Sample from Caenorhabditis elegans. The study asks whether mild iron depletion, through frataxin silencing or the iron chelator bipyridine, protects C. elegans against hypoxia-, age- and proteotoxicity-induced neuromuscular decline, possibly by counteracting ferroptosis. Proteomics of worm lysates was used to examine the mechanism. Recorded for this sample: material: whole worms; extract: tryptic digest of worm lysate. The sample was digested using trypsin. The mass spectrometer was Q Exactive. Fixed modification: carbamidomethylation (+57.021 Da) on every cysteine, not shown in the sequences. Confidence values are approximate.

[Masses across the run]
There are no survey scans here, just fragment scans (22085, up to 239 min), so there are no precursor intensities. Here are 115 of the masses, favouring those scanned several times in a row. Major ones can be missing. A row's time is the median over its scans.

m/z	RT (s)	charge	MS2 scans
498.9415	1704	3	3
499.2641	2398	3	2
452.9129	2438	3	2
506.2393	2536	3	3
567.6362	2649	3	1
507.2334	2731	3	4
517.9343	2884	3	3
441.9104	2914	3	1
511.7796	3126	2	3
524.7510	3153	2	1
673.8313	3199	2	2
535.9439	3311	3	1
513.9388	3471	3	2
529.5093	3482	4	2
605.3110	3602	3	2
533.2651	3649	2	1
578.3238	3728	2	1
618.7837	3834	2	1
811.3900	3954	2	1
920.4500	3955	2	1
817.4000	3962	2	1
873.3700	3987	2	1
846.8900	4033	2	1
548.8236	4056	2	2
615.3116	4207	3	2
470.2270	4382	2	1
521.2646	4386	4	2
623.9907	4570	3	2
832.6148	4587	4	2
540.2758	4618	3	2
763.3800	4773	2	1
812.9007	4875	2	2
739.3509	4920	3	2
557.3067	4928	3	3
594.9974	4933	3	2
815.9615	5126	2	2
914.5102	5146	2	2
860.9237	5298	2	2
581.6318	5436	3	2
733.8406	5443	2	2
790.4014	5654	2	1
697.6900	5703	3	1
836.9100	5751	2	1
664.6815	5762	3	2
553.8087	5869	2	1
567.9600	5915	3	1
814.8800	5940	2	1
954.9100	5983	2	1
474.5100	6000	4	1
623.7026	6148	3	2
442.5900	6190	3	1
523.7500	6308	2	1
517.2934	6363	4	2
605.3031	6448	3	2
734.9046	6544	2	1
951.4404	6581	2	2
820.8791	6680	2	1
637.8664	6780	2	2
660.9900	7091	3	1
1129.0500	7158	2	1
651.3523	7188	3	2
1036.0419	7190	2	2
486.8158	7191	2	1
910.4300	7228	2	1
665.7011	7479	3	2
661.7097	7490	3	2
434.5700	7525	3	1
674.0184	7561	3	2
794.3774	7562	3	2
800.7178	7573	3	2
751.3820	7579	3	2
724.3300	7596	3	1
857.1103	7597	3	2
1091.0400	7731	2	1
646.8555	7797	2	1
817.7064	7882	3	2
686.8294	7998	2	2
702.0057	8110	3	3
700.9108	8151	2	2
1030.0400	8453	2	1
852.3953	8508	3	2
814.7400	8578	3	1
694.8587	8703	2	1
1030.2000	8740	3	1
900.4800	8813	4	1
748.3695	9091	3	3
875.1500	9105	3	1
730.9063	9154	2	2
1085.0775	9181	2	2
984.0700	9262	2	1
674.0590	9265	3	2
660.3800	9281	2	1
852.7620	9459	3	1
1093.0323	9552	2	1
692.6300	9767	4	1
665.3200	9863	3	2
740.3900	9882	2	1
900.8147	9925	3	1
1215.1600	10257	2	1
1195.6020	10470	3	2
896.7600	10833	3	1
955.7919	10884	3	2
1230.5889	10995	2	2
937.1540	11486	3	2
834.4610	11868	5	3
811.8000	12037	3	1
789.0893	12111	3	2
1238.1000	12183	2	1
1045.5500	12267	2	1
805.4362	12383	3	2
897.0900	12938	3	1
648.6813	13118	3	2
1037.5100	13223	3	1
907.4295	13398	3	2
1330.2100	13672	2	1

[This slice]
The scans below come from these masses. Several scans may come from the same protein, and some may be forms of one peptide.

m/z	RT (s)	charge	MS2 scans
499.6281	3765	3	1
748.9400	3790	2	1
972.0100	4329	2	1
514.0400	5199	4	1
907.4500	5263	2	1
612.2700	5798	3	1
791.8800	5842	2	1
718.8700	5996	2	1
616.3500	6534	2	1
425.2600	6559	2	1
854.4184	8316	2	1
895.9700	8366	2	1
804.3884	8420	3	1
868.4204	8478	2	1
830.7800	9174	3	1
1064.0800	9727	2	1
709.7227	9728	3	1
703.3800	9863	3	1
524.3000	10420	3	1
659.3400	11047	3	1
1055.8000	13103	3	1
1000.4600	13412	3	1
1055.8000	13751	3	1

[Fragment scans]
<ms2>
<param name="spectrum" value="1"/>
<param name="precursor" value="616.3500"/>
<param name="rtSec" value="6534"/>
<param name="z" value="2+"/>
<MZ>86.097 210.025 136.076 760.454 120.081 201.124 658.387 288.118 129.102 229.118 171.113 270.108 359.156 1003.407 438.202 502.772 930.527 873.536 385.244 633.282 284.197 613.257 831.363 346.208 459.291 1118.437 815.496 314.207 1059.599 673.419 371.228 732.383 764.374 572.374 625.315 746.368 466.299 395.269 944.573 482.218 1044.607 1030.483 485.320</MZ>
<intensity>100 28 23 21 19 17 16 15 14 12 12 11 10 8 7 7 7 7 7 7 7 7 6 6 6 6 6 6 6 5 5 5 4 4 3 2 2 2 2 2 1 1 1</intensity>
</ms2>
Peak annotations:
m/z 346.208: y3+
m/z 459.291: y4+
m/z 572.374: y5+
m/z 673.419: y6+
m/z 760.454: y7+
m/z 873.536: y8+
m/z 944.573: y9+
m/z 1059.599: y10+
m/z 288.118: b3+
m/z 359.156: b4+
m/z 129.102: y1-H2O+
m/z 201.124: y2-NH3+
m/z 270.108: b3-H2O+
m/z 86.097: L/I immonium
Peptide call: ATDALSTLLQAK
Posterior probability: 99%
Other candidates: none found
From: Proteasome activator complex subunit 4 (C14C10.5, Q17971)
Likely interfering peptide: IDGDAFMCFR [z=2] - b2+ 229.118, y3+ 482.218, y4+ 613.257, y6+ 831.363, y8+ 1003.407, y9+ 1118.437

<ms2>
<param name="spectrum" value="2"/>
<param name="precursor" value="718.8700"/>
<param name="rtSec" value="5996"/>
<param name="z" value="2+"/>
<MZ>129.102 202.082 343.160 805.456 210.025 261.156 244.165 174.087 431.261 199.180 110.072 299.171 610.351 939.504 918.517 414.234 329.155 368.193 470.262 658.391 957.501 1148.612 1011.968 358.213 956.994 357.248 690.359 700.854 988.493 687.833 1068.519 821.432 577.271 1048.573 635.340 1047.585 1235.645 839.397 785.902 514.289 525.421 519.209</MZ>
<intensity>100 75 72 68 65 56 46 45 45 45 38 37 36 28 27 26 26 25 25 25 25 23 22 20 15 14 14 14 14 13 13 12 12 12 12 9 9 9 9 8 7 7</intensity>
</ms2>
Peak annotations:
m/z 261.156: y2+
m/z 431.261: y4+
m/z 658.391: y6+
m/z 805.456: y7+
m/z 1047.585: y9+
m/z 1235.645: y11+
m/z 202.082: b2+
m/z 519.209: b5+
m/z 129.102: y1-H2O+
m/z 414.234: y4-NH3+
m/z 174.087: a2+
m/z 299.171: internal NIA
Peptide call: NSSTELFNIAVNK
Posterior probability: 99%
Other candidates: none found
From: Proteasome activator complex subunit 4 (C14C10.5, Q17971)

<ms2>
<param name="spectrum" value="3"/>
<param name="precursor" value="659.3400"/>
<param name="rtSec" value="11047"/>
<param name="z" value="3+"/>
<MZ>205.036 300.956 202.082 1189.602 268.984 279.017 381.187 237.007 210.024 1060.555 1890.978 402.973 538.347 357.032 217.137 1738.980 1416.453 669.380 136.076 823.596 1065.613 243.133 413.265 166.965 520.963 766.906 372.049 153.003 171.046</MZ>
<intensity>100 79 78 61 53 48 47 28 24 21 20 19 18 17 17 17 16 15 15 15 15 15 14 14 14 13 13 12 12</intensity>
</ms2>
Peak annotations:
m/z 538.347: y4+
m/z 669.380: y5+
m/z 1060.555: y8+
m/z 1189.602: y9+
m/z 766.906: y12++
m/z 202.082: b2+
m/z 136.076: Y immonium
Peptide call: SNIEMIVEEYVMLLHR
Posterior probability: 90%
Other candidates: none found
From: Proteasome activator complex subunit 4 (C14C10.5, Q17971)

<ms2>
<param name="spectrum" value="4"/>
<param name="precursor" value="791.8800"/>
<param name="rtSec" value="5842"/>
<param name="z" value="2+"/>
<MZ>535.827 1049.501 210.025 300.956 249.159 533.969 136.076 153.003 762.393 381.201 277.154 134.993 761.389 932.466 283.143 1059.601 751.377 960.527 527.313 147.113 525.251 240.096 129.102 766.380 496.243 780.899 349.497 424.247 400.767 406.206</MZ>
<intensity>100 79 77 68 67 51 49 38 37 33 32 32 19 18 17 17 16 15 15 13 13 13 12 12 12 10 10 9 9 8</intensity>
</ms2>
Peak annotations:
m/z 147.113: y1+
m/z 496.243: y4+
m/z 766.380: y7+
m/z 1049.501: y9+
m/z 525.251: y9++
m/z 277.154: b2+
m/z 129.102: y1-H2O+
m/z 249.159: a2+
m/z 136.076: Y immonium
Peptide call: YIEQPWAAQDFSK
Posterior probability: 90%
Other candidates: none found
From: Tubulin--tyrosine ligase-like protein 12 (ttll-12, Q09512)

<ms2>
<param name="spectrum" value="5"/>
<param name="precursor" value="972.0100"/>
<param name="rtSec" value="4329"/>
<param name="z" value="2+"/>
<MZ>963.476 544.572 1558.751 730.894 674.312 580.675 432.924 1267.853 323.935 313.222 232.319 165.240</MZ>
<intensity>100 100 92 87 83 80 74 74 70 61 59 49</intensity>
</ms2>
Peak annotations:
m/z 674.312: y8+
m/z 1558.751: y17+
m/z 313.222: b3+
Peptide call: KLAAENGLDLSGVSGSGPGGR via the M+1 peak
Posterior probability: 30%
Other candidates: none found
From: Dihydrolipoyllysine-residue acetyltransferase component of pyruvate dehydrogenase complex, mitochondrial (dlat-1, Q19749), if the peptide is right

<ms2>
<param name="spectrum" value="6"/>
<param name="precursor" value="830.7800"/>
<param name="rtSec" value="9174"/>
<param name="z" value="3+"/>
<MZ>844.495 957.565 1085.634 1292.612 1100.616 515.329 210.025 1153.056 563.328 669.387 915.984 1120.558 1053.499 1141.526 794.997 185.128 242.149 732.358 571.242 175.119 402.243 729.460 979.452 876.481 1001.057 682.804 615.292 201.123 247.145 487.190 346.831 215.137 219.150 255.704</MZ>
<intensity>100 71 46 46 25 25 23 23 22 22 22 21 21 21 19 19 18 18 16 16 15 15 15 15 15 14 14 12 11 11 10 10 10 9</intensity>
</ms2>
Peak annotations:
m/z 175.119: y1+
m/z 402.243: y3+
m/z 515.329: y4+
m/z 729.460: y6+
m/z 844.495: y7+
m/z 957.565: y8+
m/z 1085.634: y9+
m/z 1292.612: b11+
m/z 215.137: internal TI
m/z 242.149: internal IQ
Peptide call: STIPHYYLTSEIQLDTLLQVR
Posterior probability: 90%
Other candidates: none found
From: Dihydrolipoyllysine-residue acetyltransferase component of pyruvate dehydrogenase complex, mitochondrial (dlat-1, Q19749)

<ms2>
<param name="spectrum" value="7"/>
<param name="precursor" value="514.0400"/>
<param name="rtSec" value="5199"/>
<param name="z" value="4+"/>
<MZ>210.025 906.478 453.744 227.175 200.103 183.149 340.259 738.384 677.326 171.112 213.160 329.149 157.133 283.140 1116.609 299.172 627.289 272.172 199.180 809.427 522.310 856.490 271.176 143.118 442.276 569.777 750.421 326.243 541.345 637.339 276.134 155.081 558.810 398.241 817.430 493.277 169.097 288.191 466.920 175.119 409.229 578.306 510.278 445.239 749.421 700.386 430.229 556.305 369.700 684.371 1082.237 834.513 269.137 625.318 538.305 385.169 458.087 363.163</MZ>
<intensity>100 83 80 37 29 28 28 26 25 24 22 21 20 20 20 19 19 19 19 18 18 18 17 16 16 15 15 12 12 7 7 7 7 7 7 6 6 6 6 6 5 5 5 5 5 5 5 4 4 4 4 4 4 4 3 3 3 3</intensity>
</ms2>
Peak annotations:
m/z 175.119: y1+
m/z 272.172: y2+
m/z 409.229: y3+
m/z 522.310: y4+
m/z 637.339: y5+
m/z 738.384: y6+
m/z 369.700: y6++
m/z 809.427: y7+
m/z 906.478: y8+
m/z 453.744: y8++
m/z 510.278: y9++
m/z 1116.609: y10+
m/z 558.810: y10++
m/z 466.920: y13+++
m/z 200.103: b3+
m/z 299.172: b4+
m/z 398.241: b5+
m/z 271.176: a4+
m/z 283.140: internal PNA
m/z 385.169: internal PATD
m/z 493.277: internal PNAPI
Peptide call: GAAVVVASPNAPIPATDLHPR
Posterior probability: 90%
Other candidates: none found
From: RNAi-Induced Longevity (ril-1, O17694)

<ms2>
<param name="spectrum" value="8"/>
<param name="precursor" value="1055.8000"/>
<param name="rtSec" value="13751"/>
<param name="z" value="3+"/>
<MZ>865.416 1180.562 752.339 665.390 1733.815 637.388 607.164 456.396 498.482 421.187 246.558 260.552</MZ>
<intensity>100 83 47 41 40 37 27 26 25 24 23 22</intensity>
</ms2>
Peak annotations:
m/z 421.187: y3+
m/z 752.339: y6+
m/z 865.416: y7+
m/z 1180.562: y10+
Peptide call: CDLTEDEKELCSATANFDSIISMLMDR via the M+1 peak
Posterior probability: 50%
Other candidates: CDLTEDEKELCSATAN[Deamidated]FDSIISMLMDR [5%]
From: Proteasome activator complex subunit 4 (C14C10.5, Q17971), if the peptide is right

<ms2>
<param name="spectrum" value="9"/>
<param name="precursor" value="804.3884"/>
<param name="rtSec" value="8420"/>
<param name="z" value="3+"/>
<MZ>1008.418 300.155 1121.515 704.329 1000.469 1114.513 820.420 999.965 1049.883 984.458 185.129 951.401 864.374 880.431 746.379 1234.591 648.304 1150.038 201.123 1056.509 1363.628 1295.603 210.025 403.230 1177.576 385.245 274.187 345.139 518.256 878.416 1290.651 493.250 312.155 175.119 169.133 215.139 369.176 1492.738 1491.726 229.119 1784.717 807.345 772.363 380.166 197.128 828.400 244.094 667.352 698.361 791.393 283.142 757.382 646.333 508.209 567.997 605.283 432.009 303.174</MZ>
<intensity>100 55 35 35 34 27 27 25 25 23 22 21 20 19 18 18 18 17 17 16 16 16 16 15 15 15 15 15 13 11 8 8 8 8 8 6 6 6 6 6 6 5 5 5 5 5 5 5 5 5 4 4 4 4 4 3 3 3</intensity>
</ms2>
Peak annotations:
m/z 175.119: y1+
m/z 274.187: y2+
m/z 403.230: y3+
m/z 518.256: y4+
m/z 704.329: y5+
m/z 864.374: y6+
m/z 951.401: y7+
m/z 1008.418: y8+
m/z 1121.515: y9+
m/z 1234.591: y10+
m/z 1363.628: y11+
m/z 1491.726: y12+
m/z 999.965: y16++
m/z 1056.509: y17++
m/z 185.129: b2+
m/z 300.155: b3+
m/z 757.382: b7+
m/z 1177.576: b10+
m/z 1290.651: b11+
m/z 201.123: internal IS
m/z 229.119: internal DI
m/z 345.139: internal SEQ
m/z 1000.469: y16++ isotope
m/z 1492.738: y12+ isotope
Peptide call: IADISEQYKELLGSCWDEVR
Posterior probability: 99%
Other candidates: none found
From: Proteasome activator complex subunit 4 (C14C10.5, Q17971)

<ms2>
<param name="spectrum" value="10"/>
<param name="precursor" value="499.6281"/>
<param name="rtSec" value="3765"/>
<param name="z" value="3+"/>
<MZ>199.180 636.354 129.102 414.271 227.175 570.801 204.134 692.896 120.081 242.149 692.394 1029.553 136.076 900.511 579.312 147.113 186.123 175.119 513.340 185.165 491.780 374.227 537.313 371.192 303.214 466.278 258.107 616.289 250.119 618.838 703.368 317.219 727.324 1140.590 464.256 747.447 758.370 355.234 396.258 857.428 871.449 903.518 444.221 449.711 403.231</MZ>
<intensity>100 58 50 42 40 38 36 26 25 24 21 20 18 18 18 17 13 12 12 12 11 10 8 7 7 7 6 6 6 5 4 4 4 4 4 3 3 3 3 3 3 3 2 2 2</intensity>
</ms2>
Peak annotations:
m/z 147.113: y1+
m/z 204.134: y2+
m/z 317.219: y3+
m/z 414.271: y4+
m/z 513.340: y5+
m/z 900.511: y9+
m/z 1029.553: y10+
m/z 579.312: y11++
m/z 692.394: y13++
m/z 227.175: b2+
m/z 129.102: y1-H2O+
m/z 186.123: y2-H2O+
m/z 396.258: y4-H2O+
m/z 1140.590: y11-NH3+
m/z 570.801: y11-NH3++
m/z 199.180: a2+
m/z 242.149: internal IQ
m/z 258.107: internal QE
m/z 355.234: internal LIQ
m/z 371.192: internal IQE
m/z 692.896: y13++ isotope
Peptide call: ILIQEGSKDVPIGK
Posterior probability: 99%
Other candidates: none found
From: Dihydrolipoyllysine-residue acetyltransferase component of pyruvate dehydrogenase complex, mitochondrial (dlat-1, Q19749)

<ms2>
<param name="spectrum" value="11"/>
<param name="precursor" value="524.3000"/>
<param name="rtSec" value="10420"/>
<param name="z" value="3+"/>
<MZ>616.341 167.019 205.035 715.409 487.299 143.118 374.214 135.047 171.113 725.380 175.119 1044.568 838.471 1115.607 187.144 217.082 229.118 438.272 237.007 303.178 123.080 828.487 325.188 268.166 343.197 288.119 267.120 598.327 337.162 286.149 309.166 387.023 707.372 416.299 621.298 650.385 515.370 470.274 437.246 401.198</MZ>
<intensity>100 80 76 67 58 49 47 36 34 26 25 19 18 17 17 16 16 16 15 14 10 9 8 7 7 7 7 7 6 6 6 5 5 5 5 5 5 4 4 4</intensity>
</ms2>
Peak annotations:
m/z 175.119: y1+
m/z 303.178: y2+
m/z 374.214: y3+
m/z 487.299: y4+
m/z 616.341: y5+
m/z 715.409: y6+
m/z 828.487: y7+
m/z 1044.568: y9+
m/z 1115.607: y10+
m/z 171.113: b2+
m/z 343.197: b4+
m/z 286.149: y2-NH3+
m/z 470.274: y4-NH3+
m/z 598.327: y5-H2O+
m/z 325.188: b4-H2O+
m/z 438.272: b5-H2O+
m/z 725.380: b8-H2O+
m/z 838.471: b9-H2O+
m/z 143.118: a2+
m/z 217.082: internal SE
m/z 229.118: internal VE
m/z 288.119: internal ASE
Peptide call: GLATIASEIVELAQR
Posterior probability: 99%
Other candidates: none found
From: Dihydrolipoyllysine-residue acetyltransferase component of pyruvate dehydrogenase complex, mitochondrial (dlat-1, Q19749)

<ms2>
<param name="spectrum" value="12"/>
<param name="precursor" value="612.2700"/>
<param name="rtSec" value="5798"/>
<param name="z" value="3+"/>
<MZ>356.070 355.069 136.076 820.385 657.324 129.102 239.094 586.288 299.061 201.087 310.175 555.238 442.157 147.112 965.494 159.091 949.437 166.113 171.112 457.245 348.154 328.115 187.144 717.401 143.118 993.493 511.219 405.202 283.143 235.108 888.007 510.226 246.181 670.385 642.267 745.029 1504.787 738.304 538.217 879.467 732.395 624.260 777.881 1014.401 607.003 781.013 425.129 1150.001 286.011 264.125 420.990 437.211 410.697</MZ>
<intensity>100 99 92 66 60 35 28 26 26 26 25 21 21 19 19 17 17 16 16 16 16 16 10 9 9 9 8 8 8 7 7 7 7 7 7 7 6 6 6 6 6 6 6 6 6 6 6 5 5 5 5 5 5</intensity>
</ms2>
Peak annotations: no assignments
Peptide call: not identified

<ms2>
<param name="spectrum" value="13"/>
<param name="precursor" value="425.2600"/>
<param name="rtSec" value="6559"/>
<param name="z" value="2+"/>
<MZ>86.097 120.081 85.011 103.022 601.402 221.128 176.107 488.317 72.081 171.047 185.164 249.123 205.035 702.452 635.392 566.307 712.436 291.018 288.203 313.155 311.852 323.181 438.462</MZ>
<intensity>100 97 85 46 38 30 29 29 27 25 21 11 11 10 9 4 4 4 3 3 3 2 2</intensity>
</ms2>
Peak annotations:
m/z 488.317: y4+
m/z 601.402: y5+
m/z 702.452: y6+
m/z 249.123: b2+
m/z 221.128: a2+
m/z 72.081: V immonium
m/z 86.097: L/I immonium
m/z 120.081: F immonium
Peptide call: FTLEVLK
Posterior probability: 85%
Other candidates: none found
From: SLC41A/MgtE integral membrane domain-containing protein (CELE_ZK185.2, O44196)

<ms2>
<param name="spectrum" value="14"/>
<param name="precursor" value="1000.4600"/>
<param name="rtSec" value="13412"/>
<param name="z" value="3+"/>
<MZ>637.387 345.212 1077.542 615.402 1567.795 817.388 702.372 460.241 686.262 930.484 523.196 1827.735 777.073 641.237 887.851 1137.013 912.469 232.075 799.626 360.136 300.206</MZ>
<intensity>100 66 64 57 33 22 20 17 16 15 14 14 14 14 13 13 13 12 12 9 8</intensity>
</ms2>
Peak annotations:
m/z 345.212: y3+
m/z 460.241: y4+
m/z 702.372: y6+
m/z 817.388: y7+
m/z 930.484: y8+
m/z 1077.542: y9+
m/z 1567.795: y13+
m/z 232.075: b2+
m/z 360.136: b3+
m/z 523.196: b4+
m/z 686.262: b5+
m/z 912.469: y8-H2O+
Peptide call: ACQYYPDFADTVFETLFLDEIDPTK via the M+1 peak
Posterior probability: 90%
Other candidates: none found
From: Tubulin--tyrosine ligase-like protein 12 (ttll-12, Q09512)

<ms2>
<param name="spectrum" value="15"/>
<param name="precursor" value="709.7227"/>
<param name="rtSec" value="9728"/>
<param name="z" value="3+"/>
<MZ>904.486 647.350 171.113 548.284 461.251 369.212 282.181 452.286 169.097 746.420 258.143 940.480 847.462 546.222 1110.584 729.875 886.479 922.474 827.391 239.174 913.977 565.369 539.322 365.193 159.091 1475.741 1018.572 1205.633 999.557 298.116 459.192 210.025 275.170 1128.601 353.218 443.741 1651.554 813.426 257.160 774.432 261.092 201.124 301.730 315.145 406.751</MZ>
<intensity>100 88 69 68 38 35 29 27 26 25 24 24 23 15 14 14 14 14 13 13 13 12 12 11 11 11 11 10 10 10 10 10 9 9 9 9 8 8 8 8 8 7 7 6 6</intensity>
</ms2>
Peak annotations:
m/z 275.170: y2+
m/z 461.251: y3+
m/z 548.284: y4+
m/z 647.350: y5+
m/z 746.420: y6+
m/z 847.462: y7+
m/z 904.486: y8+
m/z 1475.741: y13+
m/z 922.474: y17++
m/z 171.113: b2+
m/z 452.286: b5+
m/z 565.369: b6+
m/z 1110.584: b11+
m/z 257.160: y2-H2O+
m/z 258.143: y2-NH3+
m/z 886.479: y8-H2O+
m/z 443.741: y8-H2O++
m/z 999.557: y9-H2O+
m/z 1128.601: y10-H2O+
m/z 729.875: y13-NH3++
m/z 913.977: y17-NH3++
m/z 169.097: internal PA
m/z 201.124: internal LS
m/z 261.092: internal ME
m/z 282.181: internal ALP
m/z 315.145: internal WQ
m/z 353.218: internal ALPA
m/z 369.212: internal PALS
m/z 459.192: internal PTME
m/z 159.091: W immonium
Peptide call: VALPALSPTMELGTVVSWQK
Posterior probability: 99%
Other candidates: none found
From: Dihydrolipoyllysine-residue acetyltransferase component of pyruvate dehydrogenase complex, mitochondrial (dlat-1, Q19749)

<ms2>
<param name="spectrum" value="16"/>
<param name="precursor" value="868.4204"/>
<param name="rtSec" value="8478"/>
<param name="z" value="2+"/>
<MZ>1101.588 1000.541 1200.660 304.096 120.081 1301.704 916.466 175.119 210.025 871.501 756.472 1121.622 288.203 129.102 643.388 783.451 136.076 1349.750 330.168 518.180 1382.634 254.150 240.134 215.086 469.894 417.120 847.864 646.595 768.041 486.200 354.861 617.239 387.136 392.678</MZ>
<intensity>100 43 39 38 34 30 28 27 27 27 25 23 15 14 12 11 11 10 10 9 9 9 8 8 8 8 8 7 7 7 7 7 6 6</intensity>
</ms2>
Peak annotations:
m/z 175.119: y1+
m/z 288.203: y2+
m/z 643.388: y5+
m/z 756.472: y6+
m/z 871.501: y7+
m/z 1000.541: y8+
m/z 1101.588: y9+
m/z 1200.660: y10+
m/z 1301.704: y11+
m/z 304.096: b3+
m/z 617.239: b6-H2O+
m/z 330.168: internal VTE
Peptide call: GMDMTVTEDLNQIIR
Posterior probability: 99%
Other candidates: none found
From: Tubulin--tyrosine ligase-like protein 12 (ttll-12, Q09512)

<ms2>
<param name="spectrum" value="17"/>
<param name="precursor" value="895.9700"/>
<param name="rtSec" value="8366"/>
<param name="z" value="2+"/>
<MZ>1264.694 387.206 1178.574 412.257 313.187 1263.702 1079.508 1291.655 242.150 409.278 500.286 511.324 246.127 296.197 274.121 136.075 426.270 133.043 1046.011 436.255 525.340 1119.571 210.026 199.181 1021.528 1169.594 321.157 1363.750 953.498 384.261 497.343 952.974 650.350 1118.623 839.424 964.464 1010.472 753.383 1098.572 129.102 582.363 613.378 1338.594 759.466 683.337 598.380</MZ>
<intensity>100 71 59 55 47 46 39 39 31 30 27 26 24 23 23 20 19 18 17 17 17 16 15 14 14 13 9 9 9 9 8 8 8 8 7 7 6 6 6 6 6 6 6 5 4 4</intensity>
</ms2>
Peak annotations:
m/z 436.255: y4+
m/z 650.350: y6+
m/z 964.464: y9+
m/z 1079.508: y10+
m/z 1178.574: y11+
m/z 1291.655: y12+
m/z 839.424: y15++
m/z 387.206: b3+
m/z 500.286: b4+
m/z 613.378: b5+
m/z 129.102: y1-H2O+
m/z 199.181: a2+
m/z 133.043: C(cam) immonium
Peptide call: LLCIIVDNEADVAAFK
Posterior probability: 98%
Other candidates: none found
From: Dihydrolipoyllysine-residue acetyltransferase component of pyruvate dehydrogenase complex, mitochondrial (dlat-1, Q19749)
Likely interfering peptide: IGALAVPDVIQEAPGLPK [z=2] - b3+ 242.150, b5+ 426.270, y5+ 511.324, b6+ 525.340, y6+ 582.363

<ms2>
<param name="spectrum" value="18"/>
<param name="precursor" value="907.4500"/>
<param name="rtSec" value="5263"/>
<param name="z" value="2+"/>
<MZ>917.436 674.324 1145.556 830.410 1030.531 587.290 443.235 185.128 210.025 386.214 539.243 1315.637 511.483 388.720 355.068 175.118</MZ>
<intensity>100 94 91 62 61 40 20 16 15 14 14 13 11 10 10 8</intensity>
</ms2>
Peak annotations:
m/z 175.118: y1+
m/z 386.214: y4+
m/z 443.235: y5+
m/z 587.290: y7+
m/z 674.324: y8+
m/z 830.410: y10+
m/z 917.436: y11+
m/z 1030.531: y12+
m/z 1145.556: y13+
m/z 1315.637: y15+
m/z 185.128: b2+
m/z 539.243: b6-NH3+
Peptide call: LAAENGLDLSGVSGSGPGGR
Posterior probability: 90%
Other candidates: none found
From: Dihydrolipoyllysine-residue acetyltransferase component of pyruvate dehydrogenase complex, mitochondrial (dlat-1, Q19749)

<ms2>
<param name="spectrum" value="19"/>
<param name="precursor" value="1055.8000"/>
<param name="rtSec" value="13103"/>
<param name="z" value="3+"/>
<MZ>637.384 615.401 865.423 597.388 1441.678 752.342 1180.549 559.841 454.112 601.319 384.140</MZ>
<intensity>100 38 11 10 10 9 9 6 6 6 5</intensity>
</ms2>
Peak annotations:
m/z 752.342: y6+
m/z 865.423: y7+
m/z 1180.549: y10+
m/z 1441.678: y12+
Peptide call: CDLTEDEKELCSATANFDSIISMLMDR via the M+1 peak
Posterior probability: 55%
Other candidates: none found
From: Proteasome activator complex subunit 4 (C14C10.5, Q17971), if the peptide is right

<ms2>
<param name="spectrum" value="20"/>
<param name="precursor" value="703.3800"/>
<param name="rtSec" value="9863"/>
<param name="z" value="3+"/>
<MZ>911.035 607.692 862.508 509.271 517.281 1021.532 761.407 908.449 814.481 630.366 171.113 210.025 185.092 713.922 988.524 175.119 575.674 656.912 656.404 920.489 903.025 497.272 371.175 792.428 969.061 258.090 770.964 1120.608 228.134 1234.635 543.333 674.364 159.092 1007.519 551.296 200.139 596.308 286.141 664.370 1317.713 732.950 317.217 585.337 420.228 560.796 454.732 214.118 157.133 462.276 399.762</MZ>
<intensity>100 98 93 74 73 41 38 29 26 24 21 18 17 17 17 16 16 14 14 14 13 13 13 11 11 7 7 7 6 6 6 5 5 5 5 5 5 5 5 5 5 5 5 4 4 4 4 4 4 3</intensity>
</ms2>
Peak annotations:
m/z 420.228: y3+
m/z 517.281: y4+
m/z 630.366: y5+
m/z 761.407: y6+
m/z 988.524: y8+
m/z 551.296: b5+
m/z 664.370: b6+
m/z 908.449: b8+
m/z 454.732: b8++
m/z 1021.532: b9+
m/z 1120.608: b10+
m/z 560.796: b10++
m/z 1234.635: b11+
m/z 674.364: b12++
m/z 371.175: internal LPC
Peptide call: LTQAHLDELVNLMLPCLK
Posterior probability: 99%
Other candidates: none found
From: Proteasome activator complex subunit 4 (C14C10.5, Q17971)

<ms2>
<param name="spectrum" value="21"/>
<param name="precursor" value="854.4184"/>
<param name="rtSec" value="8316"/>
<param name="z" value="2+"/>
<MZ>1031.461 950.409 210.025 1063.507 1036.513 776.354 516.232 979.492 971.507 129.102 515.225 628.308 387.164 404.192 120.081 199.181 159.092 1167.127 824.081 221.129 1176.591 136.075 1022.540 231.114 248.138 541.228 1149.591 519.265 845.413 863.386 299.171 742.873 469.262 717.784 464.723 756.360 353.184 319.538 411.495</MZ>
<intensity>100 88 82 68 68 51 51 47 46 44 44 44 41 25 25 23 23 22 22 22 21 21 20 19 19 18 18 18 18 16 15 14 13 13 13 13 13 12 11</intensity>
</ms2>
Peak annotations:
m/z 519.265: y3+
m/z 776.354: y5+
m/z 863.386: y6+
m/z 950.409: y7+
m/z 1063.507: y8+
m/z 1176.591: y9+
m/z 404.192: b3+
m/z 129.102: y1-H2O+
m/z 387.164: b3-NH3+
m/z 515.225: b4-NH3+
m/z 628.308: b5-NH3+
m/z 248.138: a2+
m/z 845.413: precursor-H2O++
m/z 120.081: F immonium
m/z 159.092: W immonium
Peptide call: QFQQLLSSPCWWK
Posterior probability: 99%
Other candidates: none found
From: Proteasome activator complex subunit 4 (C14C10.5, Q17971)

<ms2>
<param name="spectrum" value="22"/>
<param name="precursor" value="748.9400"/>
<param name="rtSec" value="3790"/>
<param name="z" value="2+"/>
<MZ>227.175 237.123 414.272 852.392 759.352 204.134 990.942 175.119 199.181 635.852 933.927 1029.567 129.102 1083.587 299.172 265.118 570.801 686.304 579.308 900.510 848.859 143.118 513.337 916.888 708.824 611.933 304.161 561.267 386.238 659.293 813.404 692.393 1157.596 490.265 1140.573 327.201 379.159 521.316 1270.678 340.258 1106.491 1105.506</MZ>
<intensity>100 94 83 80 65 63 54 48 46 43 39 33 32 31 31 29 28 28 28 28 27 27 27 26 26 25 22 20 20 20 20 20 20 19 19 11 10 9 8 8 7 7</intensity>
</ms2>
Same neutral mass as scan 10, in a different charge state and at about the same time. Recurring here: scan 10's b2+, y2+, y4+, y5+, y9+, y10+, y11++ and y13++.
Peak annotations:
m/z 204.134: y2+
m/z 414.272: y4+
m/z 513.337: y5+
m/z 900.510: y9+
m/z 1029.567: y10+
m/z 1157.596: y11+
m/z 579.308: y11++
m/z 1270.678: y12+
m/z 635.852: y12++
m/z 692.393: y13++
m/z 227.175: b2+
m/z 340.258: b3+
m/z 1083.587: b10+
m/z 129.102: y1-H2O+
m/z 1140.573: y11-NH3+
m/z 570.801: y11-NH3++
m/z 199.181: a2+
Peptide call: ILIQEGSKDVPIGK
Posterior probability: 99%
Other candidates: none found
From: Dihydrolipoyllysine-residue acetyltransferase component of pyruvate dehydrogenase complex, mitochondrial (dlat-1, Q19749)

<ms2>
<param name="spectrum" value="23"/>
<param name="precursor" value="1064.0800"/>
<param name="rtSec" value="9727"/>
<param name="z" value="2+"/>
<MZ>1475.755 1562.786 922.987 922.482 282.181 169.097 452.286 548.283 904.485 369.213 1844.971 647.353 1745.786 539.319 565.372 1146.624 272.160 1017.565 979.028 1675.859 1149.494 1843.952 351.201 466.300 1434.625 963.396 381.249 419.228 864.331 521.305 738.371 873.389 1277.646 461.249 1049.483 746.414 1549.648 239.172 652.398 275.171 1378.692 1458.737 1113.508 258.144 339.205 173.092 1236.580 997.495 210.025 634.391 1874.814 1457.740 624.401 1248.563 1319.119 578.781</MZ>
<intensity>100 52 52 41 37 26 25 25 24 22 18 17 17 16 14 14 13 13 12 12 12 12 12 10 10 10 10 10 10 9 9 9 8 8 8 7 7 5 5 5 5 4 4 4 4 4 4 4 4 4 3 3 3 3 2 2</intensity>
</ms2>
The same neutral mass as scan 15, in a different charge state and at about the same time. The peaks in common include scan 15's y2+, y3+, y4+, y5+, y6+, y8+, y13+ and y17++.
Peak annotations:
m/z 275.171: y2+
m/z 461.249: y3+
m/z 548.283: y4+
m/z 647.353: y5+
m/z 746.414: y6+
m/z 904.485: y8+
m/z 1017.565: y9+
m/z 1146.624: y10+
m/z 1277.646: y11+
m/z 1378.692: y12+
m/z 1475.755: y13+
m/z 738.371: y13++
m/z 1562.786: y14+
m/z 1675.859: y15+
m/z 1843.952: y17+
m/z 922.482: y17++
m/z 979.028: y18++
m/z 381.249: b4+
m/z 452.286: b5+
m/z 565.372: b6+
m/z 652.398: b7+
m/z 258.144: y2-NH3+
m/z 1457.740: y13-H2O+
m/z 1458.737: y13-NH3+
m/z 634.391: b7-H2O+
m/z 169.097: internal PA
m/z 272.160: internal ALS
m/z 282.181: internal ALP
m/z 369.213: internal PALS
m/z 922.987: y17++ isotope
m/z 1844.971: y17+ isotope
Peptide call: VALPALSPTMELGTVVSWQK
Posterior probability: 99%
Other candidates: none found
From: Dihydrolipoyllysine-residue acetyltransferase component of pyruvate dehydrogenase complex, mitochondrial (dlat-1, Q19749)

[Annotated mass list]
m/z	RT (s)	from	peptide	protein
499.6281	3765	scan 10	ILIQEGSKDVPIGK	dlat-1
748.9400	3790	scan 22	ILIQEGSKDVPIGK	dlat-1
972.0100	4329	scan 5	KLAAENGLDLSGVSGSGPGGR via the M+1 peak (only a guess)	dlat-1, if the peptide is right
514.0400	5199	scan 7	GAAVVVASPNAPIPATDLHPR	ril-1
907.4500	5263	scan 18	LAAENGLDLSGVSGSGPGGR	dlat-1
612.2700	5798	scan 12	unassigned	-
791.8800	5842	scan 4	YIEQPWAAQDFSK	ttll-12
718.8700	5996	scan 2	NSSTELFNIAVNK	C14C10.5
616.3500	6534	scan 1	ATDALSTLLQAK	C14C10.5
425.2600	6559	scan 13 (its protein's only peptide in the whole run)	FTLEVLK	SLC41A/MgtE integral membrane domain-containing protein (O44196) (rests on one peptide)
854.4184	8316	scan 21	QFQQLLSSPCWWK	C14C10.5
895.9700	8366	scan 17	LLCIIVDNEADVAAFK	dlat-1
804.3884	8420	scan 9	IADISEQYKELLGSCWDEVR	C14C10.5
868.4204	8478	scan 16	GMDMTVTEDLNQIIR	ttll-12
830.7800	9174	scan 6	STIPHYYLTSEIQLDTLLQVR	dlat-1
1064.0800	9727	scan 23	VALPALSPTMELGTVVSWQK	dlat-1
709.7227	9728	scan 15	VALPALSPTMELGTVVSWQK	dlat-1
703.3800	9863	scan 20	LTQAHLDELVNLMLPCLK	C14C10.5
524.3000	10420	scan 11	GLATIASEIVELAQR	dlat-1
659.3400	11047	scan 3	SNIEMIVEEYVMLLHR	C14C10.5
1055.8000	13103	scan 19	CDLTEDEKELCSATANFDSIISMLMDR via the M+1 peak (uncertain)	C14C10.5, if the peptide is right
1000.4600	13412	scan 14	ACQYYPDFADTVFETLFLDEIDPTK via the M+1 peak	ttll-12
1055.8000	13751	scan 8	CDLTEDEKELCSATANFDSIISMLMDR via the M+1 peak (uncertain)	C14C10.5, if the peptide is right

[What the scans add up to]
- Scans 1, 2, 3, 9, 20 and 21: 6 peptides of Proteasome activator complex subunit 4 (C14C10.5, Q17971). These scans cover residues 431-448, 646-658, 985-1000, 1588-1607, 1730-1742 and 1788-1799 of its 1908 residues. Scans 8 and 19 may belong here too.
- Scans 4, 14 and 16: 3 peptides of Tubulin--tyrosine ligase-like protein 12 (ttll-12, Q09512). These scans cover residues 270-282, 448-462 and 634-658 of its 662 residues.
- Scans 6, 10, 11, 15, 17, 18, 22 and 23: 6 peptides of Dihydrolipoyllysine-residue acetyltransferase component of pyruvate dehydrogenase complex, mitochondrial (dlat-1, Q19749). These scans cover residues 80-99, 134-163, 229-248, 296-316 and 393-407 of its 507 residues. Scan 5 may belong here too.